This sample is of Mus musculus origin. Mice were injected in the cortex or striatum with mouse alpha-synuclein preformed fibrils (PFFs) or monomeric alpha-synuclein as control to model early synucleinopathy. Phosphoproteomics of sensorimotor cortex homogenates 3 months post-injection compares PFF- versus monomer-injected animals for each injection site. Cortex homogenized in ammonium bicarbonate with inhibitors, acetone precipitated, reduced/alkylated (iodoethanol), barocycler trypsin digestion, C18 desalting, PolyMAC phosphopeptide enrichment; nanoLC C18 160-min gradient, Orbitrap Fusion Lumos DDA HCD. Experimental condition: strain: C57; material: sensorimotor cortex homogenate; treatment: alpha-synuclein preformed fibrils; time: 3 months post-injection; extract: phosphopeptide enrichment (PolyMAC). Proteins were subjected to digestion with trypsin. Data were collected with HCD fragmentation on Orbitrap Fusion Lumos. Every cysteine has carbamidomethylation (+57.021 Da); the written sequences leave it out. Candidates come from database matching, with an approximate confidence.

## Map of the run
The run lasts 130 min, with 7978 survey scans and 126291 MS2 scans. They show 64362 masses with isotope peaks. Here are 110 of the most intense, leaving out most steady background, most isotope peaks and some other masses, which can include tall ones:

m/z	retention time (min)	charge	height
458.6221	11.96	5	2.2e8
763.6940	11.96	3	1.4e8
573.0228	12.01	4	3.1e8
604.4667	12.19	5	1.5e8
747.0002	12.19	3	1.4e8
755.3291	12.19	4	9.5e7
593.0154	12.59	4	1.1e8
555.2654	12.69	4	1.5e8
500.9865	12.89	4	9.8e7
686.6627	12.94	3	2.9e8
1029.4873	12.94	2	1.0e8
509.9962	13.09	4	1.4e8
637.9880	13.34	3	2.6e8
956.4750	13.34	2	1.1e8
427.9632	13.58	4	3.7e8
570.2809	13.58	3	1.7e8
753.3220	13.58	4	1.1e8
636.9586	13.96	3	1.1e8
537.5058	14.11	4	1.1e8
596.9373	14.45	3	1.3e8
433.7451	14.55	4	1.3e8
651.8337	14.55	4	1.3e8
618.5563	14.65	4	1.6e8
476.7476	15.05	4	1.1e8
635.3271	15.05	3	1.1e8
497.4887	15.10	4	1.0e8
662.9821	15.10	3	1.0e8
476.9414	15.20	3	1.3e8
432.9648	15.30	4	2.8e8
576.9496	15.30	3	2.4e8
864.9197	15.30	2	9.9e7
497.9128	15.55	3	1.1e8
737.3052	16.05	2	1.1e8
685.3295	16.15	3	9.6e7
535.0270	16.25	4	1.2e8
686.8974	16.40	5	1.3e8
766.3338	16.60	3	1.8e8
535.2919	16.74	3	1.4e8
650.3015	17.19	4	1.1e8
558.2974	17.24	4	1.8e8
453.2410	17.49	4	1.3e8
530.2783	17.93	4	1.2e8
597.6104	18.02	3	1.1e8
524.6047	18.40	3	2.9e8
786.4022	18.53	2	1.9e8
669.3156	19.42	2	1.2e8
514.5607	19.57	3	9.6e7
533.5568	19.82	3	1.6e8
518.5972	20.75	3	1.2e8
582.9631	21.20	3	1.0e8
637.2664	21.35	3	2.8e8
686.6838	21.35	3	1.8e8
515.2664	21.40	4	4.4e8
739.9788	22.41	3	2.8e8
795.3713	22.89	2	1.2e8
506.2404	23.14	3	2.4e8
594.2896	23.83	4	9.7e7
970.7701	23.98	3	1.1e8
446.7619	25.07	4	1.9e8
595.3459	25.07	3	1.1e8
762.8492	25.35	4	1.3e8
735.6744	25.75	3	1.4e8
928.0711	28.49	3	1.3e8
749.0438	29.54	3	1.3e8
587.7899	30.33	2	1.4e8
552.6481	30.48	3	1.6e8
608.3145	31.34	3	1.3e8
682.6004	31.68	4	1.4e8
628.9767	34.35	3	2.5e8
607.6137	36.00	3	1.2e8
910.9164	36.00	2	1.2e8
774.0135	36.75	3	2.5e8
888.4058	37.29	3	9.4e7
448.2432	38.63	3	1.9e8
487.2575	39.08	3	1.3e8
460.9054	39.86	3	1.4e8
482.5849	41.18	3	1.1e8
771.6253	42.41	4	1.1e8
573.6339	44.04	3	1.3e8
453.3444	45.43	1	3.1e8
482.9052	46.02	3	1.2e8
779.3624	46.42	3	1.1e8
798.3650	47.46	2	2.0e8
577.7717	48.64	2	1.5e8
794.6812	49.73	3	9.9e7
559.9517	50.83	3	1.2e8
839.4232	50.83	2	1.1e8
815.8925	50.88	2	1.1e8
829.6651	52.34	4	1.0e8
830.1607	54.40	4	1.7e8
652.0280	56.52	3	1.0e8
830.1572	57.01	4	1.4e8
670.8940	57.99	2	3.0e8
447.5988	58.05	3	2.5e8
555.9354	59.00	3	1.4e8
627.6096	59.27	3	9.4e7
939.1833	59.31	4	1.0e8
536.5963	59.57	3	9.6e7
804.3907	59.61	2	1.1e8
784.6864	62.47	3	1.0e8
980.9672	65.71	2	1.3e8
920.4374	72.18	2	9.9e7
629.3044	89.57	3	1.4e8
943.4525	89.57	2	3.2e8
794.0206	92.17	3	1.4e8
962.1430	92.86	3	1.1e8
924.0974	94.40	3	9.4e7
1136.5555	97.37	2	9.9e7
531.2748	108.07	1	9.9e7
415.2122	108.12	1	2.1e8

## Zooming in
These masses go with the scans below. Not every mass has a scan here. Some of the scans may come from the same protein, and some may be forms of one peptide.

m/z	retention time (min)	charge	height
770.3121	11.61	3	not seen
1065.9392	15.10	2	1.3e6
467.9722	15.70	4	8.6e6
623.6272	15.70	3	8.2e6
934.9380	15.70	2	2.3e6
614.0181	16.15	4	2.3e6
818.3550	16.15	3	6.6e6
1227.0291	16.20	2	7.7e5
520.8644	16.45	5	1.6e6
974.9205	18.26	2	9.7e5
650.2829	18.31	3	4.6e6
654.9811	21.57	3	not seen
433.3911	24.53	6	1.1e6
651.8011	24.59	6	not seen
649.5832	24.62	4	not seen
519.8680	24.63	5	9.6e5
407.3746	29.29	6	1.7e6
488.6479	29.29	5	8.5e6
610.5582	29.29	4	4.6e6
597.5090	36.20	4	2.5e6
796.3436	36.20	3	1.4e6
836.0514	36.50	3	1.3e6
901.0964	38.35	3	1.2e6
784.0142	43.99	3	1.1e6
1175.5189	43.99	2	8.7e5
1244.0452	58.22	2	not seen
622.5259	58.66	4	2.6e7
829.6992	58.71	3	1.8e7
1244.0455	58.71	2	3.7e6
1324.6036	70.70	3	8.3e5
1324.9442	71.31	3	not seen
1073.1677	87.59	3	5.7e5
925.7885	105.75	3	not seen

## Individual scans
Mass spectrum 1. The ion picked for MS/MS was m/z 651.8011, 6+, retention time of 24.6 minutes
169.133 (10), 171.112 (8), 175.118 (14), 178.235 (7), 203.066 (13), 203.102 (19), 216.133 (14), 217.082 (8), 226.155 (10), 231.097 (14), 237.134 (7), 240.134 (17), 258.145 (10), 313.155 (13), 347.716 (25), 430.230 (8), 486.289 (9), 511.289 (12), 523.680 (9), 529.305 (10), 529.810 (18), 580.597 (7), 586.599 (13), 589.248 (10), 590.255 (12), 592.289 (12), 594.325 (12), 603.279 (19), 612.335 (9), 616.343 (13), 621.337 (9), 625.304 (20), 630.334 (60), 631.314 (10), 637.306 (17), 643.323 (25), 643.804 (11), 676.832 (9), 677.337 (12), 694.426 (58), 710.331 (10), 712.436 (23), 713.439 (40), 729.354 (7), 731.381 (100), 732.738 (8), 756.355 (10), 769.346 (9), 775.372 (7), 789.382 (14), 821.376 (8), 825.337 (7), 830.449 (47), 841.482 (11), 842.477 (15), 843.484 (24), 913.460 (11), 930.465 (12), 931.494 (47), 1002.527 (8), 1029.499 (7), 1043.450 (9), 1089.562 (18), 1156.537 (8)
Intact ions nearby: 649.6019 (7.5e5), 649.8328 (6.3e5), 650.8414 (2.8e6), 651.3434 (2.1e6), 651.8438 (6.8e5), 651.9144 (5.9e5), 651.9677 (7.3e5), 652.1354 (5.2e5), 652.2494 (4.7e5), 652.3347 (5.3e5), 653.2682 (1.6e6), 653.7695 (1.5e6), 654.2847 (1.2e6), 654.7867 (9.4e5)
Call: TEQASEEHEQETAAPEHEGTHPKPVLTADMPHSER
Posterior probability: 60%
Other candidates: anything else (confidence 40%)
Protein: A-kinase anchor protein 12 (Akap12, Q9WTQ5), if the peptide is right
Annotation:
625.30 → y5
203.10 → a2
175.12 → y1
231.10 → b2
313.16 → y5++
677.34 → y12++ 13C
1043.45 → y9
676.83 → y12++
1156.54 → y10

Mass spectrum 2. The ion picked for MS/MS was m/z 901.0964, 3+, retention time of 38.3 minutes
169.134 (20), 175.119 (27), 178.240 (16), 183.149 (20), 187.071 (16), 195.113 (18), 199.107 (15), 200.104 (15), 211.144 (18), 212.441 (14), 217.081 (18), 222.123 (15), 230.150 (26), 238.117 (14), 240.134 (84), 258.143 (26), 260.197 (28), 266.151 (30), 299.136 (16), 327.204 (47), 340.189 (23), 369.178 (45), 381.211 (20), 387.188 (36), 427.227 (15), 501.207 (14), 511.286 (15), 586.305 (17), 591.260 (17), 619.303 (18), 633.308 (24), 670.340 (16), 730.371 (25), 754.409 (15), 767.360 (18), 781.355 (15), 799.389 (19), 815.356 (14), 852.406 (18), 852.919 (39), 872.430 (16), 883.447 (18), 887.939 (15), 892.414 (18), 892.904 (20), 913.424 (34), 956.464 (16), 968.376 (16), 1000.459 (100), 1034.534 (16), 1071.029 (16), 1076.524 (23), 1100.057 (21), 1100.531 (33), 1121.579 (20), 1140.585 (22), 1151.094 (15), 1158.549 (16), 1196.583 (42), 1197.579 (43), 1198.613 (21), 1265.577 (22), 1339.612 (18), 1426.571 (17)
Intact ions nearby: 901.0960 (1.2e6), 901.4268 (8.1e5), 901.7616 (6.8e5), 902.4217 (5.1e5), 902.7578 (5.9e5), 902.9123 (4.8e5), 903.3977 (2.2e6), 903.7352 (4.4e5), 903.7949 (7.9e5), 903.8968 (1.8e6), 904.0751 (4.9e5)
Call: EKEPTKPLESPTS(ph)PVSNETTSSFK as its M+1 isotope
Posterior probability: 65%
Other candidates: EKEPTKPLES(ph)PTSPVSNETTSSFK as its M+1 isotope (confidence 15%); anything else (confidence 20%)
These differ only in where the modification sits.
Protein: A-kinase anchor protein 12 (Akap12, Q9WTQ5)
Annotation (best match):
1000.46 → y9
240.13 → b2-H2O
327.20 → int PTK
369.18 → b3-H2O
1197.58 → y11 13C
1196.58 → y11
387.19 → b3
913.42 → y8
230.15 → a2
258.14 → b2
633.31 → y12-H3PO4++
340.19 → int PLE
1265.58 → y12-H3PO4
1121.58 → b10-H2O
381.21 → y3
799.39 → y7
670.34 → y6
1034.53 → b9-H2O
781.36 → y14++

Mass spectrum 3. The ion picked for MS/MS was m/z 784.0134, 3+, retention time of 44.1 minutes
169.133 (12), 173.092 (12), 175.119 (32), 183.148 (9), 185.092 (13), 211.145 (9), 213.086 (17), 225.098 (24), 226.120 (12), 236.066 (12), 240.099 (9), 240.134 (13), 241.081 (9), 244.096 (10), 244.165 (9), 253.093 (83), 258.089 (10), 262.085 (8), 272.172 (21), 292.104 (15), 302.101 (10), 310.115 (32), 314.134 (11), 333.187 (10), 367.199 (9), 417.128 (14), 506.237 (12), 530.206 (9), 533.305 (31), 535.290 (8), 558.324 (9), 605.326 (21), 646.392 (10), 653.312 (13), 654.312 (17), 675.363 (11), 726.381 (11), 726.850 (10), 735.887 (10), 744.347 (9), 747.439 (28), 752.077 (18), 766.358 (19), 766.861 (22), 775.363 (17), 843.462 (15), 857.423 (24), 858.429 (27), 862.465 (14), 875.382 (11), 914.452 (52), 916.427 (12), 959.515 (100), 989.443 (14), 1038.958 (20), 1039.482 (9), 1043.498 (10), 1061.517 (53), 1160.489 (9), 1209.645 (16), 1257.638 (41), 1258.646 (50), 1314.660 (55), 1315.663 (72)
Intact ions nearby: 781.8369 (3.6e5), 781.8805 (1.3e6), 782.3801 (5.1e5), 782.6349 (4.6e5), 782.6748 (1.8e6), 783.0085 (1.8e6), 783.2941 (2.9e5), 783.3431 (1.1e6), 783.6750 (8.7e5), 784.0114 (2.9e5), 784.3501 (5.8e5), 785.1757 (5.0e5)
Call: DGEDLDSQGDGSSQPDTISIASR
Posterior probability: 90%
Protein: Triple functional domain protein (Trio, Q0KL02)
Annotation:
959.52 → y9
175.12 → y1
533.31 → y5
747.44 → y7
417.13 → b4
862.47 → y8
314.13 → int PDT
333.19 → y3
646.39 → y6
302.10 → b3
530.21 → b5
535.29 → y10-H2O++

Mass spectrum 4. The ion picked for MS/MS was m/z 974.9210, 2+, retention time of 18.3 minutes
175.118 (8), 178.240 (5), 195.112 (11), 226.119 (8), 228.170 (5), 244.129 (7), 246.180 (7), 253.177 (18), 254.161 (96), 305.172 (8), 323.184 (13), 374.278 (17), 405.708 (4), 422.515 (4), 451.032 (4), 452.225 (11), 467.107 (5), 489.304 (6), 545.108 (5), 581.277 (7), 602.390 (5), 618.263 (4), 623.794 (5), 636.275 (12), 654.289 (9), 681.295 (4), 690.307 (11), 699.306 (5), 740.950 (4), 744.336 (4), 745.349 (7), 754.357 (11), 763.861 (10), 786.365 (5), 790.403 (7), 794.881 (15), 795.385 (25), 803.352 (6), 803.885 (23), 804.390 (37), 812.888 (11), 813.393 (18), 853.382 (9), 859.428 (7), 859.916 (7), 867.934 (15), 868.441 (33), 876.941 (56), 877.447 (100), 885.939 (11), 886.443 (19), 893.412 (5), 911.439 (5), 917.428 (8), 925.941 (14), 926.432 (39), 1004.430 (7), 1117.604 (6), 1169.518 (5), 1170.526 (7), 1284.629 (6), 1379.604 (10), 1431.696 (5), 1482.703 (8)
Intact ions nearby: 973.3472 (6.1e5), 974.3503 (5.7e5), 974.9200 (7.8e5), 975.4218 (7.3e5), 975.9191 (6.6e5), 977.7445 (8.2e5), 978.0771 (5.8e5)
Call: RPS(ph)ES(ph)DKEEELDKVK
Posterior probability: 99%
Protein: A-kinase anchor protein 12 (Akap12, Q9WTQ5)
Annotation:
254.16 → b2
374.28 → y3
925.94 → p-H3PO4++
323.18 → b3-H3PO4
452.23 → b4-H3PO4
246.18 → y2
1117.60 → y9
489.30 → y4
803.35 → b13-H3PO4++
228.17 → y2-H2O
602.39 → y5

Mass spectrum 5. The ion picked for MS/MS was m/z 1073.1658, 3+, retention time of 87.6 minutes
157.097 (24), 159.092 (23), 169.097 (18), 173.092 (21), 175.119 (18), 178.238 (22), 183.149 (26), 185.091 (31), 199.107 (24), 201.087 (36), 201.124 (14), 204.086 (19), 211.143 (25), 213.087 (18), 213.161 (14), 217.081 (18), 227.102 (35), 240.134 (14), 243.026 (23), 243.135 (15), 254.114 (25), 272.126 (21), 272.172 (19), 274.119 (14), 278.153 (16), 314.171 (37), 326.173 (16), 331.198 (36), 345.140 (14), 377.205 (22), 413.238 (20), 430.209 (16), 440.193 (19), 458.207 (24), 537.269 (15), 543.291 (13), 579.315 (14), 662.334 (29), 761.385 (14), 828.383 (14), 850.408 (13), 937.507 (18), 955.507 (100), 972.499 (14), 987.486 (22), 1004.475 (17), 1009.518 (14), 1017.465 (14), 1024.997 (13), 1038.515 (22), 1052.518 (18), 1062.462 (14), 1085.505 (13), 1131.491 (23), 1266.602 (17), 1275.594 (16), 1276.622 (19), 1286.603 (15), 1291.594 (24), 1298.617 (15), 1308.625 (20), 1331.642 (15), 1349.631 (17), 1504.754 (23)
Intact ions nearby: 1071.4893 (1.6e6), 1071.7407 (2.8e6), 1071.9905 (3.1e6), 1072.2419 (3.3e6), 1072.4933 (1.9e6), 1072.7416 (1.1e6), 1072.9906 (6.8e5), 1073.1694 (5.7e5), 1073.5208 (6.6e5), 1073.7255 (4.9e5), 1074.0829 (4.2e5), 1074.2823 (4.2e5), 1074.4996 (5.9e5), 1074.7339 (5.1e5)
Call: SPSWISASMTEPLEHAEGVAT(ph)PPVGEVTEK as its M+1 isotope
Posterior probability: 35%
Other candidates: SPSWIS(ph)ASMTEPLEHAEGVATPPVGEVTEK as its M+1 isotope (confidence 10%); SPSWISAS(ph)MTEPLEHAEGVATPPVGEVTEK as its M+1 isotope (confidence 5%); anything else (confidence 50%)
These differ only in where the modification sits.
Protein: A-kinase anchor protein 12 (Akap12, Q9WTQ5), if the peptide is right
Annotation (best match):
955.51 → y9
185.09 → b2
662.33 → y6
254.11 → b3-H2O
458.21 → b4
157.10 → a2
1131.49 → b21++
159.09 → Imm-W
377.21 → y3
272.13 → b3
440.19 → b4-H2O
937.51 → y9-H2O
430.21 → a4
579.32 → int PPVGEV

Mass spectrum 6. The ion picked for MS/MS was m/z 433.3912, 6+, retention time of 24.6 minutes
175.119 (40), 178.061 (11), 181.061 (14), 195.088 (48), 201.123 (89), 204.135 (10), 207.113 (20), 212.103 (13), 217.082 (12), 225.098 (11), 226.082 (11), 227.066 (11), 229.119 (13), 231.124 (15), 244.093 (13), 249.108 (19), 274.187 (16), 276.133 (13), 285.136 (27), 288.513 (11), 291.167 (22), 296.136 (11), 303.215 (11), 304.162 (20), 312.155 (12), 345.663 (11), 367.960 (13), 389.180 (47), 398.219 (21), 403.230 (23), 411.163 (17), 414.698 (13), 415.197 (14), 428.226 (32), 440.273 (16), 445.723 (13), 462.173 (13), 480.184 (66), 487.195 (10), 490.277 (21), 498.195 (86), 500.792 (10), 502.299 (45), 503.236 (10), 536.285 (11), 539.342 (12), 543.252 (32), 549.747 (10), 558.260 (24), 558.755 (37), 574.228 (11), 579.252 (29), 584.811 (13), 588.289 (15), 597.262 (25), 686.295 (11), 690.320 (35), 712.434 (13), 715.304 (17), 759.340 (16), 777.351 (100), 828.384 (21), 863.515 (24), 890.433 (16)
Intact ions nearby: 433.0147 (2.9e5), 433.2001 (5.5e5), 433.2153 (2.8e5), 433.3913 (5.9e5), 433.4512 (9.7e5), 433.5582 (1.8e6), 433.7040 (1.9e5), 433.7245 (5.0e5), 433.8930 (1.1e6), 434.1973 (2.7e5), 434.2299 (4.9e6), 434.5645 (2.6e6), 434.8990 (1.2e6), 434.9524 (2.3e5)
Call: LFHVSEDPSDPNEKHPNLVHKR
Posterior probability: 90%
Protein: Glycogen debranching enzyme (Agl, F8VPN4)
Annotation:
175.12 → y1
863.52 → y7
490.28 → y12+++
828.38 → b7
398.22 → b3
440.27 → y3
414.70 → b7++
539.34 → y4
288.51 → y7+++
303.22 → y2
500.79 → y8++
Likely co-fragmented peptide: GHTDSVQDISFDHSGK (4+, m/z 433.20): b2 195.09, y2 204.14, y3 291.17, b3 296.14, b4 411.16, y4 428.23, b5 498.20, y5 543.25, b6 597.26, y6 690.32, y7 777.35, y8 890.43

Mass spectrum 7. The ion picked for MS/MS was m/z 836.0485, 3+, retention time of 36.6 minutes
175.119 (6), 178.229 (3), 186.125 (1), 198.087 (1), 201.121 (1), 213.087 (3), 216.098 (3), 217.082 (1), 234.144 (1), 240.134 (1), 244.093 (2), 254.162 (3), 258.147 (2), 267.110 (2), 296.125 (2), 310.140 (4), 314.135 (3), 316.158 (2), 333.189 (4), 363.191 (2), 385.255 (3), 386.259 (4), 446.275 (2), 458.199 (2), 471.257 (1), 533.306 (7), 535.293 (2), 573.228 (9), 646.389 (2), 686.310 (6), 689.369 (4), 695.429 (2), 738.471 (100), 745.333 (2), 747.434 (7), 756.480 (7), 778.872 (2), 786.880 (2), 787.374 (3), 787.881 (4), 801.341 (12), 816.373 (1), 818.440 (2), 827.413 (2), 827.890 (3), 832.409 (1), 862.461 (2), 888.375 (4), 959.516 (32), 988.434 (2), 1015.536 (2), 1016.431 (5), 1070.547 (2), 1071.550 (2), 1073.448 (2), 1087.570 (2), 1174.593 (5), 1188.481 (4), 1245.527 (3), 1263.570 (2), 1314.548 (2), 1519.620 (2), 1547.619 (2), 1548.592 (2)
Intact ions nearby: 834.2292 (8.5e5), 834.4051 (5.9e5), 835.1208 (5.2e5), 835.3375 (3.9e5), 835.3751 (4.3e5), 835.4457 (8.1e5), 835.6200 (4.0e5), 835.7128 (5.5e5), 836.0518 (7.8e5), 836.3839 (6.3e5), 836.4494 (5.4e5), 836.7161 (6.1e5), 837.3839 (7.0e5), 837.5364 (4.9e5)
Compared with scan 3, the neutral mass is about 156.11 Da heavier. The peaks in common include that scan's y1, y3, y5, y6, y7, y8 and y9. Shifted by that mass: that scan's b3 to 458.20 (b4 here), b4 to 573.23 (b5 here), b5 to 686.31 (b6 here).
Call: RDGEDLDSQGDGSSQPDTISIASR
Posterior probability: 99%
Protein: Triple functional domain protein (Trio, Q0KL02)
Annotation:
959.52 → y9
801.34 → b7
573.23 → b5
533.31 → y5
747.43 → y7
175.12 → y1
686.31 → b6
1174.59 → y11
1016.43 → b9
888.38 → b8
1188.48 → b11
333.19 → y3
314.14 → int PDT
646.39 → y6
1519.62 → a15
862.46 → y8
1547.62 → b15
1071.55 → y10-NH3 13C
1087.57 → y10
988.43 → a9
1070.55 → y10-NH3
535.29 → y10-H2O++
258.15 → y5-H2O++
296.13 → int PDT-H2O
316.16 → y3-NH3
1073.45 → b10
458.20 → b4
446.28 → y4
471.26 → y9-H2O++

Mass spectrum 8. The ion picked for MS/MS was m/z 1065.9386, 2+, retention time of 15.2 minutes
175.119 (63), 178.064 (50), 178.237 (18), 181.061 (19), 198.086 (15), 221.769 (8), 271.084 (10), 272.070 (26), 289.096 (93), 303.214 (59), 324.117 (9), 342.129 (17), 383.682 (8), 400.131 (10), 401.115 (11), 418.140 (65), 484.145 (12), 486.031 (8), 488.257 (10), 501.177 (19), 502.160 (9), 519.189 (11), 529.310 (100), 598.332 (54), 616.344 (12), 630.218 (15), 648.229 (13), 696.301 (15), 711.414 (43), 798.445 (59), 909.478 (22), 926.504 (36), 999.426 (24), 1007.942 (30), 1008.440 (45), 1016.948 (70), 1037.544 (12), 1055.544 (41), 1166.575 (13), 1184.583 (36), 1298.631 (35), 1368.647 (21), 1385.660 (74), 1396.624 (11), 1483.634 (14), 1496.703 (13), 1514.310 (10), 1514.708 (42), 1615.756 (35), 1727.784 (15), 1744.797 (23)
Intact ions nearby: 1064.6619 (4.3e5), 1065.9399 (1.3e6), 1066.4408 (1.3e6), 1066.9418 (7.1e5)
Call: CQETESNEEQSIS(ph)PEKR
Posterior probability: 98%
Protein: A-kinase anchor protein 12 (Akap12, Q9WTQ5)
Annotation:
529.31 → y4
289.10 → b2
1385.66 → y12-H3PO4
1016.95 → p-H3PO4++
418.14 → b3
175.12 → y1
798.45 → y7-H3PO4
303.21 → y2
598.33 → y5-H3PO4
711.41 → y6-H3PO4
1514.71 → y13-H3PO4
1055.54 → y9-H3PO4
926.50 → y8-H3PO4
1184.58 → y10-H3PO4
1615.76 → y14-H3PO4
1298.63 → y11-H3PO4
272.07 → b2-NH3
1744.80 → y15-H3PO4
501.18 → b4-H2O
696.30 → y5
630.22 → b5-H2O
1483.63 → y12
648.23 → b5
401.12 → b3-NH3
519.19 → b4
1396.62 → y11
400.13 → b3-H2O
271.08 → b2-H2O
502.16 → b4-NH3

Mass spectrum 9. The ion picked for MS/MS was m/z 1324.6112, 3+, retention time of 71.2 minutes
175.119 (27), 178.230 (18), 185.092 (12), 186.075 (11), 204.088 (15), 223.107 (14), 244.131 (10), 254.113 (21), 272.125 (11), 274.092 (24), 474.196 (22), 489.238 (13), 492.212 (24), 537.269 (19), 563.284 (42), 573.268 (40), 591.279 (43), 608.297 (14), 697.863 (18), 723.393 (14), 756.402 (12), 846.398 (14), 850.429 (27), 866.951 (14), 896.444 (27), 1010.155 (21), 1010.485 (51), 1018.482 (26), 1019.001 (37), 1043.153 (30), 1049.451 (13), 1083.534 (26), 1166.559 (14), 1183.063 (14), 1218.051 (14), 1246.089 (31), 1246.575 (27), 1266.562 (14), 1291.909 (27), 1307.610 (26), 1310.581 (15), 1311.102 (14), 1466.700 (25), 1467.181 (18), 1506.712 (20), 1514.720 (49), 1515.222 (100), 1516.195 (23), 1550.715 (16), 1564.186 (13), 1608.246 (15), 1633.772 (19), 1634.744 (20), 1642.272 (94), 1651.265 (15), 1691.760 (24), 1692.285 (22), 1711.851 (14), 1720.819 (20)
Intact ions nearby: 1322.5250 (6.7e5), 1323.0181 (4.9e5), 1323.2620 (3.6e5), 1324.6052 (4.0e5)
Call: SPSYGVPSAPPTLEGS(ph)AEEPFPGGGEGPRPGPSSEQLNR
Posterior probability: 85%
Other candidates: anything else (confidence 15%)
Protein: Mitochondrial outer membrane protein SLC25A46 (Slc25a46, Q9CQS4)
Annotation:
1515.22 → y30-H3PO4++ 13C
1642.27 → y33-H3PO4++
1514.72 → y30-H3PO4++
591.28 → b6
563.28 → a6
573.27 → b6-H2O
1246.09 → y25-H3PO4++
896.44 → y18++
175.12 → y1
492.21 → b5
474.20 → b5-H2O
254.11 → b3-H2O
1506.71 → y14-NH3
697.86 → y13++
1608.25 → b34-H3PO4++
1266.56 → y24++
1183.06 → y23++
846.40 → b9
185.09 → b2
272.13 → b3
244.13 → a3

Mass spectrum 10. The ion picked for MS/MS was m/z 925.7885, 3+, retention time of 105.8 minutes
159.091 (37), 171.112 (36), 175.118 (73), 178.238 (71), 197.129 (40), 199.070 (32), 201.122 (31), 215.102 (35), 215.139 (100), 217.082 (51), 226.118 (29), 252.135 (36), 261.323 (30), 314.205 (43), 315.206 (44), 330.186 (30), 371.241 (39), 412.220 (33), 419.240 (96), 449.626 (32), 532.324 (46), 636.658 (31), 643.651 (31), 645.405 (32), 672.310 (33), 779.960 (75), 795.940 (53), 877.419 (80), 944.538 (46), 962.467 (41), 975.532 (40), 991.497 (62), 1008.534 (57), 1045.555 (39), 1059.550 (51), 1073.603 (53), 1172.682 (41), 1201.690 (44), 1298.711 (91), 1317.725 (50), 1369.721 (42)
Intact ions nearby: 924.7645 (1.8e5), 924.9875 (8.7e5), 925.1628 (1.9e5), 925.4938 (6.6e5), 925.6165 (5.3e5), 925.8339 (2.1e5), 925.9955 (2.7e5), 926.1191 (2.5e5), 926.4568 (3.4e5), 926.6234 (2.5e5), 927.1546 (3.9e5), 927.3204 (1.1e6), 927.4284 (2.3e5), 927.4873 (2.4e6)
Call: not identified

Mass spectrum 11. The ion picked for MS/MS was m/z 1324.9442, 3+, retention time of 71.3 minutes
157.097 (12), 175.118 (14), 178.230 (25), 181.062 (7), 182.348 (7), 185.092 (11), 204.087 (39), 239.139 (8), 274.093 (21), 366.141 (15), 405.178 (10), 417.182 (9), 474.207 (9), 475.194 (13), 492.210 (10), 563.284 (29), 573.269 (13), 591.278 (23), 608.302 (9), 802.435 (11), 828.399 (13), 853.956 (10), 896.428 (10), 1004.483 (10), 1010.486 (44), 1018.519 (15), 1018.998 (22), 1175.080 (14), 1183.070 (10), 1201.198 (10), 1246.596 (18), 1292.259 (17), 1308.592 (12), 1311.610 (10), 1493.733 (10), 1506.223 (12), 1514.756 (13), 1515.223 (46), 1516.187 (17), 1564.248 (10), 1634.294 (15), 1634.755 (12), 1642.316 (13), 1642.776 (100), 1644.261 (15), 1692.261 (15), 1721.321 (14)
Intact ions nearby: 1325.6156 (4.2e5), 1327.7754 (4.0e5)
Call: SPSYGVPSAPPTLEGS(ph)AEEPFPGGGEGPRPGPSSEQLNR as its M+1 isotope
Posterior probability: 20%
Other candidates: SPSYGVPS(ph)APPTLEGSAEEPFPGGGEGPRPGPSSEQLNR as its M+1 isotope (confidence 20%); SPSYGVPSAPPT(ph)LEGSAEEPFPGGGEGPRPGPSSEQLNR as its M+1 isotope (confidence 10%); SPSYGVPS(ph)APPTLEGSAEEPFPGGGEGPRPGPSSEQLN(deam)R (confidence 10%); anything else (confidence 40%)
Protein: Mitochondrial outer membrane protein SLC25A46 (Slc25a46, Q9CQS4), if the peptide is right
Annotation (best match):
1642.78 → y32++
563.28 → a6
591.28 → b6
1018.52 → y20++
175.12 → y1
1642.32 → y33-H3PO4++
828.40 → b9-H2O
573.27 → b6-H2O
157.10 → a2
185.09 → b2
896.43 → y18++
492.21 → b5
1183.07 → y23++
405.18 → int PSYG
474.21 → b5-H2O
417.18 → b4-H2O

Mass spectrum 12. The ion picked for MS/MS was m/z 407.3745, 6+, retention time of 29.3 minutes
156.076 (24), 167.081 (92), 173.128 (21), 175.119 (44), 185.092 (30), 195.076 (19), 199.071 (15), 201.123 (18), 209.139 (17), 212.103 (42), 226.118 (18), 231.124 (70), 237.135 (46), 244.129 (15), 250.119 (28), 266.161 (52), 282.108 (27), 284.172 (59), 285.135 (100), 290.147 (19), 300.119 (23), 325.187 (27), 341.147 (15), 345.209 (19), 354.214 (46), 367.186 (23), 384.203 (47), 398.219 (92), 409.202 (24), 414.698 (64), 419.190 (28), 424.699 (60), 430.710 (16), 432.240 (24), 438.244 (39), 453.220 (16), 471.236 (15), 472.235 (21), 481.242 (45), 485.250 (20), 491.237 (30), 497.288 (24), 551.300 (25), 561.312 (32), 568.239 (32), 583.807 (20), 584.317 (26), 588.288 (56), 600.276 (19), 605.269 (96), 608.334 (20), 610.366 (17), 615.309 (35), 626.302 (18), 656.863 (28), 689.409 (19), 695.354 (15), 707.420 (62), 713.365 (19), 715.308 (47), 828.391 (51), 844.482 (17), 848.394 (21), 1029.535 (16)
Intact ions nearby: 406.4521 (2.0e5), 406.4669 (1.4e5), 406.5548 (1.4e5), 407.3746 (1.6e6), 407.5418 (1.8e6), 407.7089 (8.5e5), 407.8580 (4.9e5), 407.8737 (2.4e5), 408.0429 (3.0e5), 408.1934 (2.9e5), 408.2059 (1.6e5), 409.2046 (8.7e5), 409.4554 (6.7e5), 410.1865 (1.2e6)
Against scan 6, the neutral mass is about 156.10 Da lighter. Recurring here: scan 6's b3, b7 and b7++. Shifted by that mass, divided by the ion's charge: scan 6's y3 to 284.17 (y2 here), y7 to 707.42 (y6 here), y12+++ to 438.24 (y11+++ here).
Call: LFHVSEDPSDPNEKHPNLVHK
Posterior probability: 99%
Protein: Glycogen debranching enzyme (Agl, F8VPN4)
Annotation:
398.22 → b3
414.70 → b7++
707.42 → y6
284.17 → y2
266.16 → y2-H2O
828.39 → b7
384.20 → int FHV
354.21 → y6++
438.24 → y11+++
561.31 → int PNLVH
656.86 → y11++
325.19 → int PNL
282.11 → int DPS-H2O
584.32 → b5
497.29 → b4
300.12 → int DPS
608.33 → y10++
713.37 → b6
610.37 → y5
844.48 → y7
471.24 → int FHVS
341.15 → int PNE
695.35 → b6-H2O

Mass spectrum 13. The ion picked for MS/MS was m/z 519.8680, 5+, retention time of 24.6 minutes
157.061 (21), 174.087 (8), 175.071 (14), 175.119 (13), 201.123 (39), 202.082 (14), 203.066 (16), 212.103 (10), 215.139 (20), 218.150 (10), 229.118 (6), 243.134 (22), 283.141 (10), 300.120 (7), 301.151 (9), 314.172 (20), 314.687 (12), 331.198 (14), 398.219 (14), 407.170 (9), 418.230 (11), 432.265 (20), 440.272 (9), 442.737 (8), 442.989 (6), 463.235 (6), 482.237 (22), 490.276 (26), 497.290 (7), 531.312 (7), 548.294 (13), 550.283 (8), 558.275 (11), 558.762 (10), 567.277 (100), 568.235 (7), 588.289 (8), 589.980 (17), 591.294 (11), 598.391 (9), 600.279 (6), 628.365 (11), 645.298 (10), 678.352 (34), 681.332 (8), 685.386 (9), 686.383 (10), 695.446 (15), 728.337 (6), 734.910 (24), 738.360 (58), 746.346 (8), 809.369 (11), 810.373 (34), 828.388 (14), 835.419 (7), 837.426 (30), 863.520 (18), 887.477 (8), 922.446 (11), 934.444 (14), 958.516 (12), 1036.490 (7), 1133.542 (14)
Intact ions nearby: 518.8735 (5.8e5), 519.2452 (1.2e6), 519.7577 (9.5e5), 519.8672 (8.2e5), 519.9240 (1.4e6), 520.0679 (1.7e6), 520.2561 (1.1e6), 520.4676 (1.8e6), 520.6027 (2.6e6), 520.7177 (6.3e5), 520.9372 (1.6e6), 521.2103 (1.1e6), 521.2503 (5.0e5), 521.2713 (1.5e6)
The same neutral mass as scan 6, at another charge and at about the same time. Recurring here: scan 6's b3, b7, y1, y3, y7 and y12+++.
Call: LFHVSEDPSDPNEKHPNLVHKR
Posterior probability: 90%
Protein: Glycogen debranching enzyme (Agl, F8VPN4)
Annotation:
810.37 → b7-H2O
490.28 → y12+++
734.91 → y12++
432.27 → y7++
863.52 → y7
589.98 → y15+++
828.39 → b7
398.22 → b3
175.12 → y1
218.15 → y5+++
686.38 → y11++
440.27 → y3
497.29 → b4
Likely co-fragmented peptide: SDPYHATTGPLSPSK (3+, m/z 519.92): b2 203.07, b3 300.12, y3 331.20, y4 418.23, y5 531.31, y6 628.37, y7 685.39, y10 958.52

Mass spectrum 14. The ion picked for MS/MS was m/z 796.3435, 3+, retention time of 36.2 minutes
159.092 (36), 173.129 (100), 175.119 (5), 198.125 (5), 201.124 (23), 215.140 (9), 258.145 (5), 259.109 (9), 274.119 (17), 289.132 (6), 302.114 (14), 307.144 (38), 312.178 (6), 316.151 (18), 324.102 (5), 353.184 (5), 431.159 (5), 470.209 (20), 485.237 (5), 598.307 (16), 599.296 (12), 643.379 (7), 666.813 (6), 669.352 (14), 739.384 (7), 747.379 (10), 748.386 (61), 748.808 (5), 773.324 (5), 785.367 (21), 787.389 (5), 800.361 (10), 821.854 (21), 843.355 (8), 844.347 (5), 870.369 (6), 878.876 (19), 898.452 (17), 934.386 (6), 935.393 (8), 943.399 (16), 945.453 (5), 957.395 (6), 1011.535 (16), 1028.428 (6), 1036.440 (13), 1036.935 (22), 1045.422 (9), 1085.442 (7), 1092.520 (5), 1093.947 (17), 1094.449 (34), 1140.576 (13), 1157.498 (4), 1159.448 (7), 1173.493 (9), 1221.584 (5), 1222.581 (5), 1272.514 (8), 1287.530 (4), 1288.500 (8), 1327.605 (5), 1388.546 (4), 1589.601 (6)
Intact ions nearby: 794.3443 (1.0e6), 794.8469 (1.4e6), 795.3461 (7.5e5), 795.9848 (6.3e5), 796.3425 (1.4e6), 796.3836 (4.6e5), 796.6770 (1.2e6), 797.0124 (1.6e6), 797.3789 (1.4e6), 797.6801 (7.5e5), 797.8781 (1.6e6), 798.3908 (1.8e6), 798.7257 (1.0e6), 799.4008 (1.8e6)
Call: SLDWENPTEREDDSDKYCK
Posterior probability: 99%
Protein: Glycogen debranching enzyme (Agl, F8VPN4)
Annotation:
173.13 → a2
307.14 → y2
159.09 → Imm-W
1094.45 → y17++ 13C
201.12 → b2
1036.94 → y16++ 13C
821.85 → y13++
470.21 → y3
878.88 → y14++
316.15 → b3
1093.95 → y17++
274.12 → int DW-CO
598.31 → y4
302.11 → int DW
1036.44 → y16++
800.36 → y6
1085.44 → y17-NH3++
1159.45 → y9
870.37 → y14-NH3++
289.13 → y2-H2O
934.39 → y15-H2O++
324.10 → int YC
431.16 → int DWE
773.32 → y12++

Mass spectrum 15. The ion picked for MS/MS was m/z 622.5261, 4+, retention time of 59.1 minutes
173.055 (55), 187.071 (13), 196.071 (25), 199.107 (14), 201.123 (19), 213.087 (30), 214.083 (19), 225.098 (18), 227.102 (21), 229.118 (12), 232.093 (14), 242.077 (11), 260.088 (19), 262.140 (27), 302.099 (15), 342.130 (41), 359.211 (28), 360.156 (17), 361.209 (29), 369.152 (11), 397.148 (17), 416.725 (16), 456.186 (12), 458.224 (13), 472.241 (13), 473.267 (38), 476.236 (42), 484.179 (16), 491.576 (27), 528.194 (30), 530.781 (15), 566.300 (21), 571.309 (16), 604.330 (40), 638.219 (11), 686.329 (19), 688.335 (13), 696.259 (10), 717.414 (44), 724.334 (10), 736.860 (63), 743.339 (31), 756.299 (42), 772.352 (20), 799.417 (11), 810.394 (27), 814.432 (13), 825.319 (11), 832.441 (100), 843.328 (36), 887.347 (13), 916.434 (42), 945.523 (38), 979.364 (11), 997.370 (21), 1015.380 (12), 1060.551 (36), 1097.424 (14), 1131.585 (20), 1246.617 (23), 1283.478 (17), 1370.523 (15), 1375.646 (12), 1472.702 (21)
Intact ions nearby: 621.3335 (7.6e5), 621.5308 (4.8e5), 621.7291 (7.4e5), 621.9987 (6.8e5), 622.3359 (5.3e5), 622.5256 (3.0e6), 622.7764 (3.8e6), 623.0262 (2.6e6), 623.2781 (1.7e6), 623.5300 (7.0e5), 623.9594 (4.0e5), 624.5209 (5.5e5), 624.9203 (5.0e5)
Call: DGSGDSHPDFPEDADIDLKDVDK
Posterior probability: 99%
Protein: Peptidyl-prolyl cis-trans isomerase D (Ppid, Q9CR16)
Annotation:
832.44 → y7
736.86 → y13++
173.06 → b2
717.41 → y6
916.43 → y16++
476.24 → y4
342.13 → int PED
604.33 → y5
473.27 → y8++
945.52 → y8
1060.55 → y9
743.34 → y20+++
213.09 → int PD
528.19 → int PEDAD
361.21 → y3
359.21 → y6++
262.14 → y2
491.58 → y13+++
810.39 → y14++
1246.62 → y11
997.37 → b10-H2O
227.10 → int PE
566.30 → y10++
1472.70 → y13
772.35 → y21+++
1131.59 → y10
201.12 → int DI-CO
260.09 → b3
225.10 → int SH
397.15 → int GDSH
360.16 → int PDF
416.73 → y7++
530.78 → y9++
302.10 → int DAD
199.11 → int PE-CO
232.09 → a3
688.34 → y12++
814.43 → y7-H2O
472.24 → int DLKD
187.07 → int DA
458.22 → y4-H2O
229.12 → int DI
1015.38 → b10
242.08 → b3-H2O
638.22 → b7-H2O
724.33 → y19+++

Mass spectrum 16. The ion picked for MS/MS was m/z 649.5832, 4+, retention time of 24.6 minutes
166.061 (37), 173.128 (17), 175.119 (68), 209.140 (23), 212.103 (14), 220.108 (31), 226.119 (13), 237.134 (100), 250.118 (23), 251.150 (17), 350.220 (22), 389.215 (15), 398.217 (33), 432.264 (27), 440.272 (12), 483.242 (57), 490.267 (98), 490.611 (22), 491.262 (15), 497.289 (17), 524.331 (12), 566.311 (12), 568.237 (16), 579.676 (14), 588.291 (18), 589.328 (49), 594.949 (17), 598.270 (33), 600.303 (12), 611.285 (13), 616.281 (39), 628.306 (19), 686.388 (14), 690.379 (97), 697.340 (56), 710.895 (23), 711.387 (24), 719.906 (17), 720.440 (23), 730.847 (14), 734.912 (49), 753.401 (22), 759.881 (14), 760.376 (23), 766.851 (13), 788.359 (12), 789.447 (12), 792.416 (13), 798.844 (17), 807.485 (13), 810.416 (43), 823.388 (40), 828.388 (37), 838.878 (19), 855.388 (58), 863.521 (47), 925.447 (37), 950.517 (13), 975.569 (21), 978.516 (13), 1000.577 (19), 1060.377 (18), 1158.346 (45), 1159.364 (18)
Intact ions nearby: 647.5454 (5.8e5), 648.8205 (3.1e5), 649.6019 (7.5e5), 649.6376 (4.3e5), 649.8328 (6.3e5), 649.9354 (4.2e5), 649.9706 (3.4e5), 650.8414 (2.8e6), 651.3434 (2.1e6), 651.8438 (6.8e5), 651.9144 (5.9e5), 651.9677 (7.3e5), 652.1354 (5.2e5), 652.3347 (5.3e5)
Same neutral mass as scan 13, in a different charge state and at about the same time. The peaks in common include scan 13's b7, y1, y3, y7, y7++, y11++, y12++ and y12+++.
Call: LFHVSEDPSDPNEKHPNLVHKR
Posterior probability: 99%
Protein: Glycogen debranching enzyme (Agl, F8VPN4)
Annotation:
490.27 → y12+++
175.12 → y1
734.91 → y12++
863.52 → y7
925.45 → b8
828.39 → b7
398.22 → b3
432.26 → y7++
350.22 → int LVH
1000.58 → y8
497.29 → b4
686.39 → y11++
792.42 → y13++
440.27 → y3
566.31 → b5-H2O

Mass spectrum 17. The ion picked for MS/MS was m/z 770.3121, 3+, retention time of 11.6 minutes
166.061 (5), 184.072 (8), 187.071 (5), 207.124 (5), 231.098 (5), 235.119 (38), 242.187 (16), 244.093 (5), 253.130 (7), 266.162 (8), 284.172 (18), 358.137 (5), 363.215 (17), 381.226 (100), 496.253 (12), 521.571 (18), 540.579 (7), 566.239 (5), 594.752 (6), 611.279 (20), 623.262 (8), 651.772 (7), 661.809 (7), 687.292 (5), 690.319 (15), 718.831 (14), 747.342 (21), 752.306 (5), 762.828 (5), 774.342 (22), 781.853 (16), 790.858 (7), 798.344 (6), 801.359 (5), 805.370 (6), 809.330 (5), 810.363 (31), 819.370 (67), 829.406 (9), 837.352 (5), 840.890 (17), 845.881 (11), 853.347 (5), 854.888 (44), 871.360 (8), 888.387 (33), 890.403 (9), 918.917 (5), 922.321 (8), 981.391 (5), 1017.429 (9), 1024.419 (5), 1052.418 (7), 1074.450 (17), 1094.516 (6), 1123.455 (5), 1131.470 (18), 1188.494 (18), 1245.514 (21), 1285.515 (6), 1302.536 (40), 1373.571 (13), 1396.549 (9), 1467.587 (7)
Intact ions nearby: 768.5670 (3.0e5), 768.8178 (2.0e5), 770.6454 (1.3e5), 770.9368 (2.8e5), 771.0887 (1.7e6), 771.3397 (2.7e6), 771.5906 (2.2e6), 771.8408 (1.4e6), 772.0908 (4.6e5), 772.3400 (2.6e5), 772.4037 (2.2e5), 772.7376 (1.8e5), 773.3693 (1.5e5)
Call: DQNGTWEMESNENFEGYMK
Posterior probability: 90%
Protein: Retinol-binding protein 2 (Rbp2, Q08652)
Annotation:
888.39 → y7
774.34 → y6
1131.47 → y9
1017.43 → y8
871.36 → y7-NH3
244.09 → b2
566.24 → y9++
358.14 → b3
Likely co-fragmented peptide: LKTENAGDQHGGGGGGGSGAAGGGGGENYDDPHK (4+, m/z 771.09): b2 242.19, y2 284.17, y5 611.28, b8 829.41, b10 1094.52, y12 1245.51, y13 1302.54, y14 1373.57

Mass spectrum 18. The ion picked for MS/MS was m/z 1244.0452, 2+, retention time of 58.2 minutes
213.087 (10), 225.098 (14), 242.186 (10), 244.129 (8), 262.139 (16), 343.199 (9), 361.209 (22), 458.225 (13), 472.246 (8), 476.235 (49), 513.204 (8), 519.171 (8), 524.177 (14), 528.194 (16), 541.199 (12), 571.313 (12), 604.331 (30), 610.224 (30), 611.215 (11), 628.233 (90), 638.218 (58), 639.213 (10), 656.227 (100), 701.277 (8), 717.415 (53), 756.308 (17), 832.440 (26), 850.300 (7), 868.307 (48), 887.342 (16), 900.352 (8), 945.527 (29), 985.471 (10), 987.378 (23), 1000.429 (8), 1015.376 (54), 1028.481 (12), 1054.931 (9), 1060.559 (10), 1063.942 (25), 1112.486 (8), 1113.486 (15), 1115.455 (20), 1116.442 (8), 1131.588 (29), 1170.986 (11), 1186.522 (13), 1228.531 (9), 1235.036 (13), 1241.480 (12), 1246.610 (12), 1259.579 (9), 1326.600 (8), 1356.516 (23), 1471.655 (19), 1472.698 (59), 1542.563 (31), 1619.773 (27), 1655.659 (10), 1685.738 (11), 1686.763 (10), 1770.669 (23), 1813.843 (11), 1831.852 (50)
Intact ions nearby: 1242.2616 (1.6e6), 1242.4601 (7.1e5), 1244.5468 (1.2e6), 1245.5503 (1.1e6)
Same neutral mass as scan 15, at another charge. Shared peaks include scan 15's y5, y6, y7, y8, y9, y10, y11 and y13.
Call: DGSGDSHPDFPEDADIDLKDVDK
Posterior probability: 99%
Protein: Peptidyl-prolyl cis-trans isomerase D (Ppid, Q9CR16)
Annotation:
656.23 → b7
628.23 → a7
1472.70 → y13
638.22 → b7-H2O
1015.38 → b10
717.42 → y6
1831.85 → y16
476.24 → y4
868.31 → b9
1542.56 → b15
604.33 → y5
945.53 → y8
1131.59 → y10
1619.77 → y14
832.44 → y7
1063.94 → b20++
1770.67 → b17
1356.52 → b13
987.38 → a10
361.21 → y3
262.14 → y2
528.19 → int PEDAD
1113.49 → b21++
225.10 → int SH
458.23 → y4-H2O
1186.52 → y22++
1235.04 → p-H2O++
1246.61 → y11
1028.48 → y18++
1241.48 → b12
1813.84 → y16-H2O
1170.99 → b22++
1655.66 → b16
1060.56 → y9
213.09 → int PD
242.19 → int LK
1054.93 → b20-H2O++
343.20 → y3-H2O
701.28 → int PDFPED
519.17 → b6
244.13 → y2-H2O
850.30 → b9-H2O

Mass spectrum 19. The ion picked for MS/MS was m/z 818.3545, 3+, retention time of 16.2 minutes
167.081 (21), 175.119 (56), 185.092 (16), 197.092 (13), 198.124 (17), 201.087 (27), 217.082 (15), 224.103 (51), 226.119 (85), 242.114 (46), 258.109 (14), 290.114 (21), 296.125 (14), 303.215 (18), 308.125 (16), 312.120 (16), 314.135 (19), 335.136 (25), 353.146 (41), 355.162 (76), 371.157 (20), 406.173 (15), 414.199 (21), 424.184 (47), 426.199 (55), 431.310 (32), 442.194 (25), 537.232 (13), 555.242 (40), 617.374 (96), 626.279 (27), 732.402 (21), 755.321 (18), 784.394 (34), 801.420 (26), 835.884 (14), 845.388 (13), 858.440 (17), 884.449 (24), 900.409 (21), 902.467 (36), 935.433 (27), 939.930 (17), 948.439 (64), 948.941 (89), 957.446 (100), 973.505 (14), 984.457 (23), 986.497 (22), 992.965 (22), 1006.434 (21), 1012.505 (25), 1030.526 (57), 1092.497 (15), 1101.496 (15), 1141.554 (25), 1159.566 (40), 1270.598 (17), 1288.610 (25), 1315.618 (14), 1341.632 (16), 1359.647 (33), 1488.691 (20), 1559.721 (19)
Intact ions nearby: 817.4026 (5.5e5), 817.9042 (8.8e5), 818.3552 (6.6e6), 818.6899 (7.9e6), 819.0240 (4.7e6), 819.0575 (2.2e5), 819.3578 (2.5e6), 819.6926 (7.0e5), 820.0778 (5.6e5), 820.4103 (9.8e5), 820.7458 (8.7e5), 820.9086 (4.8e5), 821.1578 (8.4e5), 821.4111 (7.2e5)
Call: GPSEAPQEAEAEEGATS(ph)DGEKKR
Posterior probability: 95%
Protein: A-kinase anchor protein 12 (Akap12, Q9WTQ5)
Annotation:
957.45 → y18-H3PO4++
617.37 → y5
226.12 → int PQ
355.16 → int PQE
1030.53 → y10-H3PO4
175.12 → y1
426.20 → int EAPQ
224.10 → b3-H2O
424.18 → b5-H2O
242.11 → b3
353.15 → b4-H2O
555.24 → int PQEAE
1159.57 → y11-H3PO4
902.47 → y8-H3PO4
1359.65 → y13-H3PO4
431.31 → y3
626.28 → int PQEAEA
201.09 → int EA
801.42 → y7-H3PO4
442.19 → b5
1288.61 → y12-H3PO4
992.97 → y19-H3PO4++
1006.43 → y18++
167.08 → int PS-H2O
414.20 → a5
732.40 → y6
371.16 → b4
1488.69 → y14-H3PO4
314.14 → int PSE
1559.72 → y15-H3PO4
303.22 → y2
198.12 → int PQ-CO
185.09 → int PS
217.08 → int SE
973.51 → y9-H3PO4
258.11 → int QE
296.13 → int PSE-H2O

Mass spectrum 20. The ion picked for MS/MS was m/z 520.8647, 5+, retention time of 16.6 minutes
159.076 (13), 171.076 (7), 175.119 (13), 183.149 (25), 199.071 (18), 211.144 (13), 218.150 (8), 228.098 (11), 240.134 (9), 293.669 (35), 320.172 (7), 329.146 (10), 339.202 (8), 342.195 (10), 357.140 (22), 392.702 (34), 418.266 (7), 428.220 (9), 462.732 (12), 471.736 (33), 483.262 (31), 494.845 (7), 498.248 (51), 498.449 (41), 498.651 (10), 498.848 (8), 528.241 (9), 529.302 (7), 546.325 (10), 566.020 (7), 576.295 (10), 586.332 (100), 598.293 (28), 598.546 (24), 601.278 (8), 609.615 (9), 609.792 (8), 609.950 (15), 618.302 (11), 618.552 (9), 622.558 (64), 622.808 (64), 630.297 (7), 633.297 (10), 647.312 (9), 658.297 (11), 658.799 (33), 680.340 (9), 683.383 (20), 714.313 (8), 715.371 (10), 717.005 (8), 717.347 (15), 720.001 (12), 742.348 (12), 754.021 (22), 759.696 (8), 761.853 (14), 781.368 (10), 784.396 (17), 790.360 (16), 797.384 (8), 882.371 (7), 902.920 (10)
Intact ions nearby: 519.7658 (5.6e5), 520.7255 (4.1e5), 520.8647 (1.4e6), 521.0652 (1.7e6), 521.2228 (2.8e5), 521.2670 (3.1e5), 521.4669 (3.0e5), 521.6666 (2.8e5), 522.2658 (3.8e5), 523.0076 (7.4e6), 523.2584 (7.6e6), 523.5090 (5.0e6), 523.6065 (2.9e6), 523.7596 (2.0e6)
Call: LPLQCKDEKEHAADGPQHQSLAK
Posterior probability: 99%
Protein: A-kinase anchor protein 12 (Akap12, Q9WTQ5)
Annotation:
498.25 → y22^5
498.45 → y22^5 13C
483.26 → y9++
183.15 → a2
683.38 → y6
211.14 → b2
342.20 → y6++
498.65 → y22^5 13C2
546.33 → y5
576.30 → y11++
680.34 → y13++
428.22 → b7++
759.70 → y20+++
218.15 → y2
498.85 → y22^5 13C3
797.38 → y21+++
717.01 → y19+++
418.27 → y4
529.30 → y5-NH3

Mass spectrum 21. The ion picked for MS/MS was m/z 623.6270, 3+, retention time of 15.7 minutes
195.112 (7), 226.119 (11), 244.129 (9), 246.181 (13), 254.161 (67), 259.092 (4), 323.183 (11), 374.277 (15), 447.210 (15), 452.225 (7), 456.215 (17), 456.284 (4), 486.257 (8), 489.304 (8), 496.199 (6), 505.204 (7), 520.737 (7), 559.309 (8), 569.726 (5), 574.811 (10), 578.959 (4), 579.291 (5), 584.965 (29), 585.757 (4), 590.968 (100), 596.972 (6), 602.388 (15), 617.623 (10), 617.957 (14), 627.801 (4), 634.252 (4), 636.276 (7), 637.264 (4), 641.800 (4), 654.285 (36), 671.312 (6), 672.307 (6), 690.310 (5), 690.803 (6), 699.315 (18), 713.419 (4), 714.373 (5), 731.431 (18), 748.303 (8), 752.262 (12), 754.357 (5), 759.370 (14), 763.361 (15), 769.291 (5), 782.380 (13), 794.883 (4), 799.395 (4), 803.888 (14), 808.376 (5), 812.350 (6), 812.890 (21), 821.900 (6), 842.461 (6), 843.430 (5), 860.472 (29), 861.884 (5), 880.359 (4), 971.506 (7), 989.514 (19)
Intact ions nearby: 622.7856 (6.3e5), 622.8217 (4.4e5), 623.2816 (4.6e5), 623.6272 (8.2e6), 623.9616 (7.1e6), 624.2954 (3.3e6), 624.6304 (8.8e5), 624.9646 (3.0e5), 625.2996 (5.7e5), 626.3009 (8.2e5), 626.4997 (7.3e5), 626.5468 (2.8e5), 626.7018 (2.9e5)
Compared with scan 4, this peptide measures about 79.97 Da lighter. Recurring here: that scan's b2, y2, y3, y4 and y5.
Call: RPS(ph)ESDKEEELDKVK
Posterior probability: 90%
Other candidates: RPSES(ph)DKEEELDKVK (confidence 10%)
These differ only in where the modification sits.
Protein: A-kinase anchor protein 12 (Akap12, Q9WTQ5)
Annotation (best match):
590.97 → p-H3PO4+++
254.16 → b2
654.29 → b6-H3PO4
860.47 → y7
812.89 → b14-H3PO4++
989.51 → y8
731.43 → y6
699.32 → b12-H3PO4++
456.22 → b8-H3PO4++
763.36 → b13-H3PO4++
602.39 → y5
374.28 → y3
759.37 → y13-H3PO4++
617.96 → p-NH3+++
246.18 → y2
782.38 → b7-H3PO4
752.26 → b6
323.18 → b3-H3PO4
617.62 → p-H2O+++
244.13 → int DK
748.30 → b12++
489.30 → y4
559.31 → y9++
486.26 → y8-H2O++
452.23 → b4-H3PO4
971.51 → y8-H2O
520.74 → b9-H3PO4++
505.20 → b8++
496.20 → b8-H2O++
842.46 → y7-H2O
812.35 → b13++
569.73 → b9++
861.88 → b14++
880.36 → b7
456.28 → int LDKV
259.09 → int EE
713.42 → y6-H2O
641.80 → b11-H3PO4++
634.25 → b10++

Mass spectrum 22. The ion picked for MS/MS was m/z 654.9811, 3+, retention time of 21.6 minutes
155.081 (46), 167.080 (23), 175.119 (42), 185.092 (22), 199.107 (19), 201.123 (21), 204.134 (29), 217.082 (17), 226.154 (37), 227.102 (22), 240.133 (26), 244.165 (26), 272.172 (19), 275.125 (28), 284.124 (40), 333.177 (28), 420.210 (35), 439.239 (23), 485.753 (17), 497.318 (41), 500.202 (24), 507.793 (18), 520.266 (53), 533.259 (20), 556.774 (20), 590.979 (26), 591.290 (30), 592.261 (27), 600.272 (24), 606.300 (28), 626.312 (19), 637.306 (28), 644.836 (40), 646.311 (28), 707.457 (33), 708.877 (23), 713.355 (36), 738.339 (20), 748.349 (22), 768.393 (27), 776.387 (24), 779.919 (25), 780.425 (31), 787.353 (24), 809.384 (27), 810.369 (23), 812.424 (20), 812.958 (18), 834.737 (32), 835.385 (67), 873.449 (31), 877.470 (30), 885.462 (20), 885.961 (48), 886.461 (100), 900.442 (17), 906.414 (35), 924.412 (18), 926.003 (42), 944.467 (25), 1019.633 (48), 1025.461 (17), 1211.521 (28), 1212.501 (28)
Call: HHPPMLVSSAASSQAEADK
Posterior probability: 99%
Protein: Triple functional domain protein (Trio, Q0KL02)
Annotation:
835.39 → y8
520.27 → b10-H2O++
713.36 → b6
906.41 → y9
275.13 → b2
333.18 → y3
600.27 → b5
748.35 → y7
533.26 → y5
812.42 → b7

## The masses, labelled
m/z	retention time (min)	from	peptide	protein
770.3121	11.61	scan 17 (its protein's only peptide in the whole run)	DQNGTWEMESNENFEGYMK	Rbp2 (rests on one peptide)
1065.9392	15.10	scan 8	CQETESNEEQSIS(ph)PEKR	Akap12
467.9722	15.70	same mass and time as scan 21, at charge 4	RPS(ph)ESDKEEELDKVK (site uncertain)	Akap12
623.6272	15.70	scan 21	RPS(ph)ESDKEEELDKVK (site uncertain)	Akap12
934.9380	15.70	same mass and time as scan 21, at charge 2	RPS(ph)ESDKEEELDKVK (site uncertain)	Akap12
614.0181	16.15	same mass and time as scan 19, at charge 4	GPSEAPQEAEAEEGATS(ph)DGEKKR	Akap12
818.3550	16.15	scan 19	GPSEAPQEAEAEEGATS(ph)DGEKKR	Akap12
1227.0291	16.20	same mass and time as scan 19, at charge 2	GPSEAPQEAEAEEGATS(ph)DGEKKR	Akap12
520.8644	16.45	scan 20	LPLQCKDEKEHAADGPQHQSLAK	Akap12
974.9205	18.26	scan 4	RPS(ph)ES(ph)DKEEELDKVK	Akap12
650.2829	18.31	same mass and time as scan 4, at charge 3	RPS(ph)ES(ph)DKEEELDKVK	Akap12
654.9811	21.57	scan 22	HHPPMLVSSAASSQAEADK	Trio
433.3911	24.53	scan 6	LFHVSEDPSDPNEKHPNLVHKR	Agl
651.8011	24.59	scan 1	TEQASEEHEQETAAPEHEGTHPKPVLTADMPHSER (uncertain)	Akap12, if the peptide is right
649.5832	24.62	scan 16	LFHVSEDPSDPNEKHPNLVHKR	Agl
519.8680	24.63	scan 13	LFHVSEDPSDPNEKHPNLVHKR	Agl
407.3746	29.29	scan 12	LFHVSEDPSDPNEKHPNLVHK	Agl
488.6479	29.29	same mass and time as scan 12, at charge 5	LFHVSEDPSDPNEKHPNLVHK	Agl
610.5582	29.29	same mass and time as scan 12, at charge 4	LFHVSEDPSDPNEKHPNLVHK	Agl
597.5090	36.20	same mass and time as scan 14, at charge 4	SLDWENPTEREDDSDKYCK	Agl
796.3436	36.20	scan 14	SLDWENPTEREDDSDKYCK	Agl
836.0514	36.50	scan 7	RDGEDLDSQGDGSSQPDTISIASR	Trio
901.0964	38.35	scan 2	EKEPTKPLESPTS(ph)PVSNETTSSFK as its M+1 isotope (site uncertain)	Akap12
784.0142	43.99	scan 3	DGEDLDSQGDGSSQPDTISIASR	Trio
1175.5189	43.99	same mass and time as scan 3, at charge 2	DGEDLDSQGDGSSQPDTISIASR	Trio
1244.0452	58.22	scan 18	DGSGDSHPDFPEDADIDLKDVDK	Ppid
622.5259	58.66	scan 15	DGSGDSHPDFPEDADIDLKDVDK	Ppid
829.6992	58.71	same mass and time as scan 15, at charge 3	DGSGDSHPDFPEDADIDLKDVDK	Ppid
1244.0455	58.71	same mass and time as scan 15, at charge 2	DGSGDSHPDFPEDADIDLKDVDK	Ppid
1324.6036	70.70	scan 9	SPSYGVPSAPPTLEGS(ph)AEEPFPGGGEGPRPGPSSEQLNR	Slc25a46
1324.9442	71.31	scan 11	SPSYGVPSAPPTLEGS(ph)AEEPFPGGGEGPRPGPSSEQLNR as its M+1 isotope (only a guess)	Slc25a46, if the peptide is right
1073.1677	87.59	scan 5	SPSWISASMTEPLEHAEGVAT(ph)PPVGEVTEK as its M+1 isotope (only a guess)	Akap12, if the peptide is right
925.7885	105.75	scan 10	unknown	-

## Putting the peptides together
- Scans 2, 4, 8, 19, 20 and 21: 5 peptides of A-kinase anchor protein 12 (Akap12, Q9WTQ5). These scans cover residues 261-284, 568-590, 611-625, 1280-1296 and 1610-1632 of its 1684 residues. Scans 1 and 5 may belong here too.
- Scans 3, 7 and 22: 3 peptides of Triple functional domain protein (Trio, Q0KL02). These scans cover residues 1620-1643 and 2348-2366 of its 3102 residues.
- Scans 6, 12, 13, 14 and 16: 3 peptides of Glycogen debranching enzyme (Agl, F8VPN4). These scans cover residues 64-82 and 1338-1359 of its 1532 residues.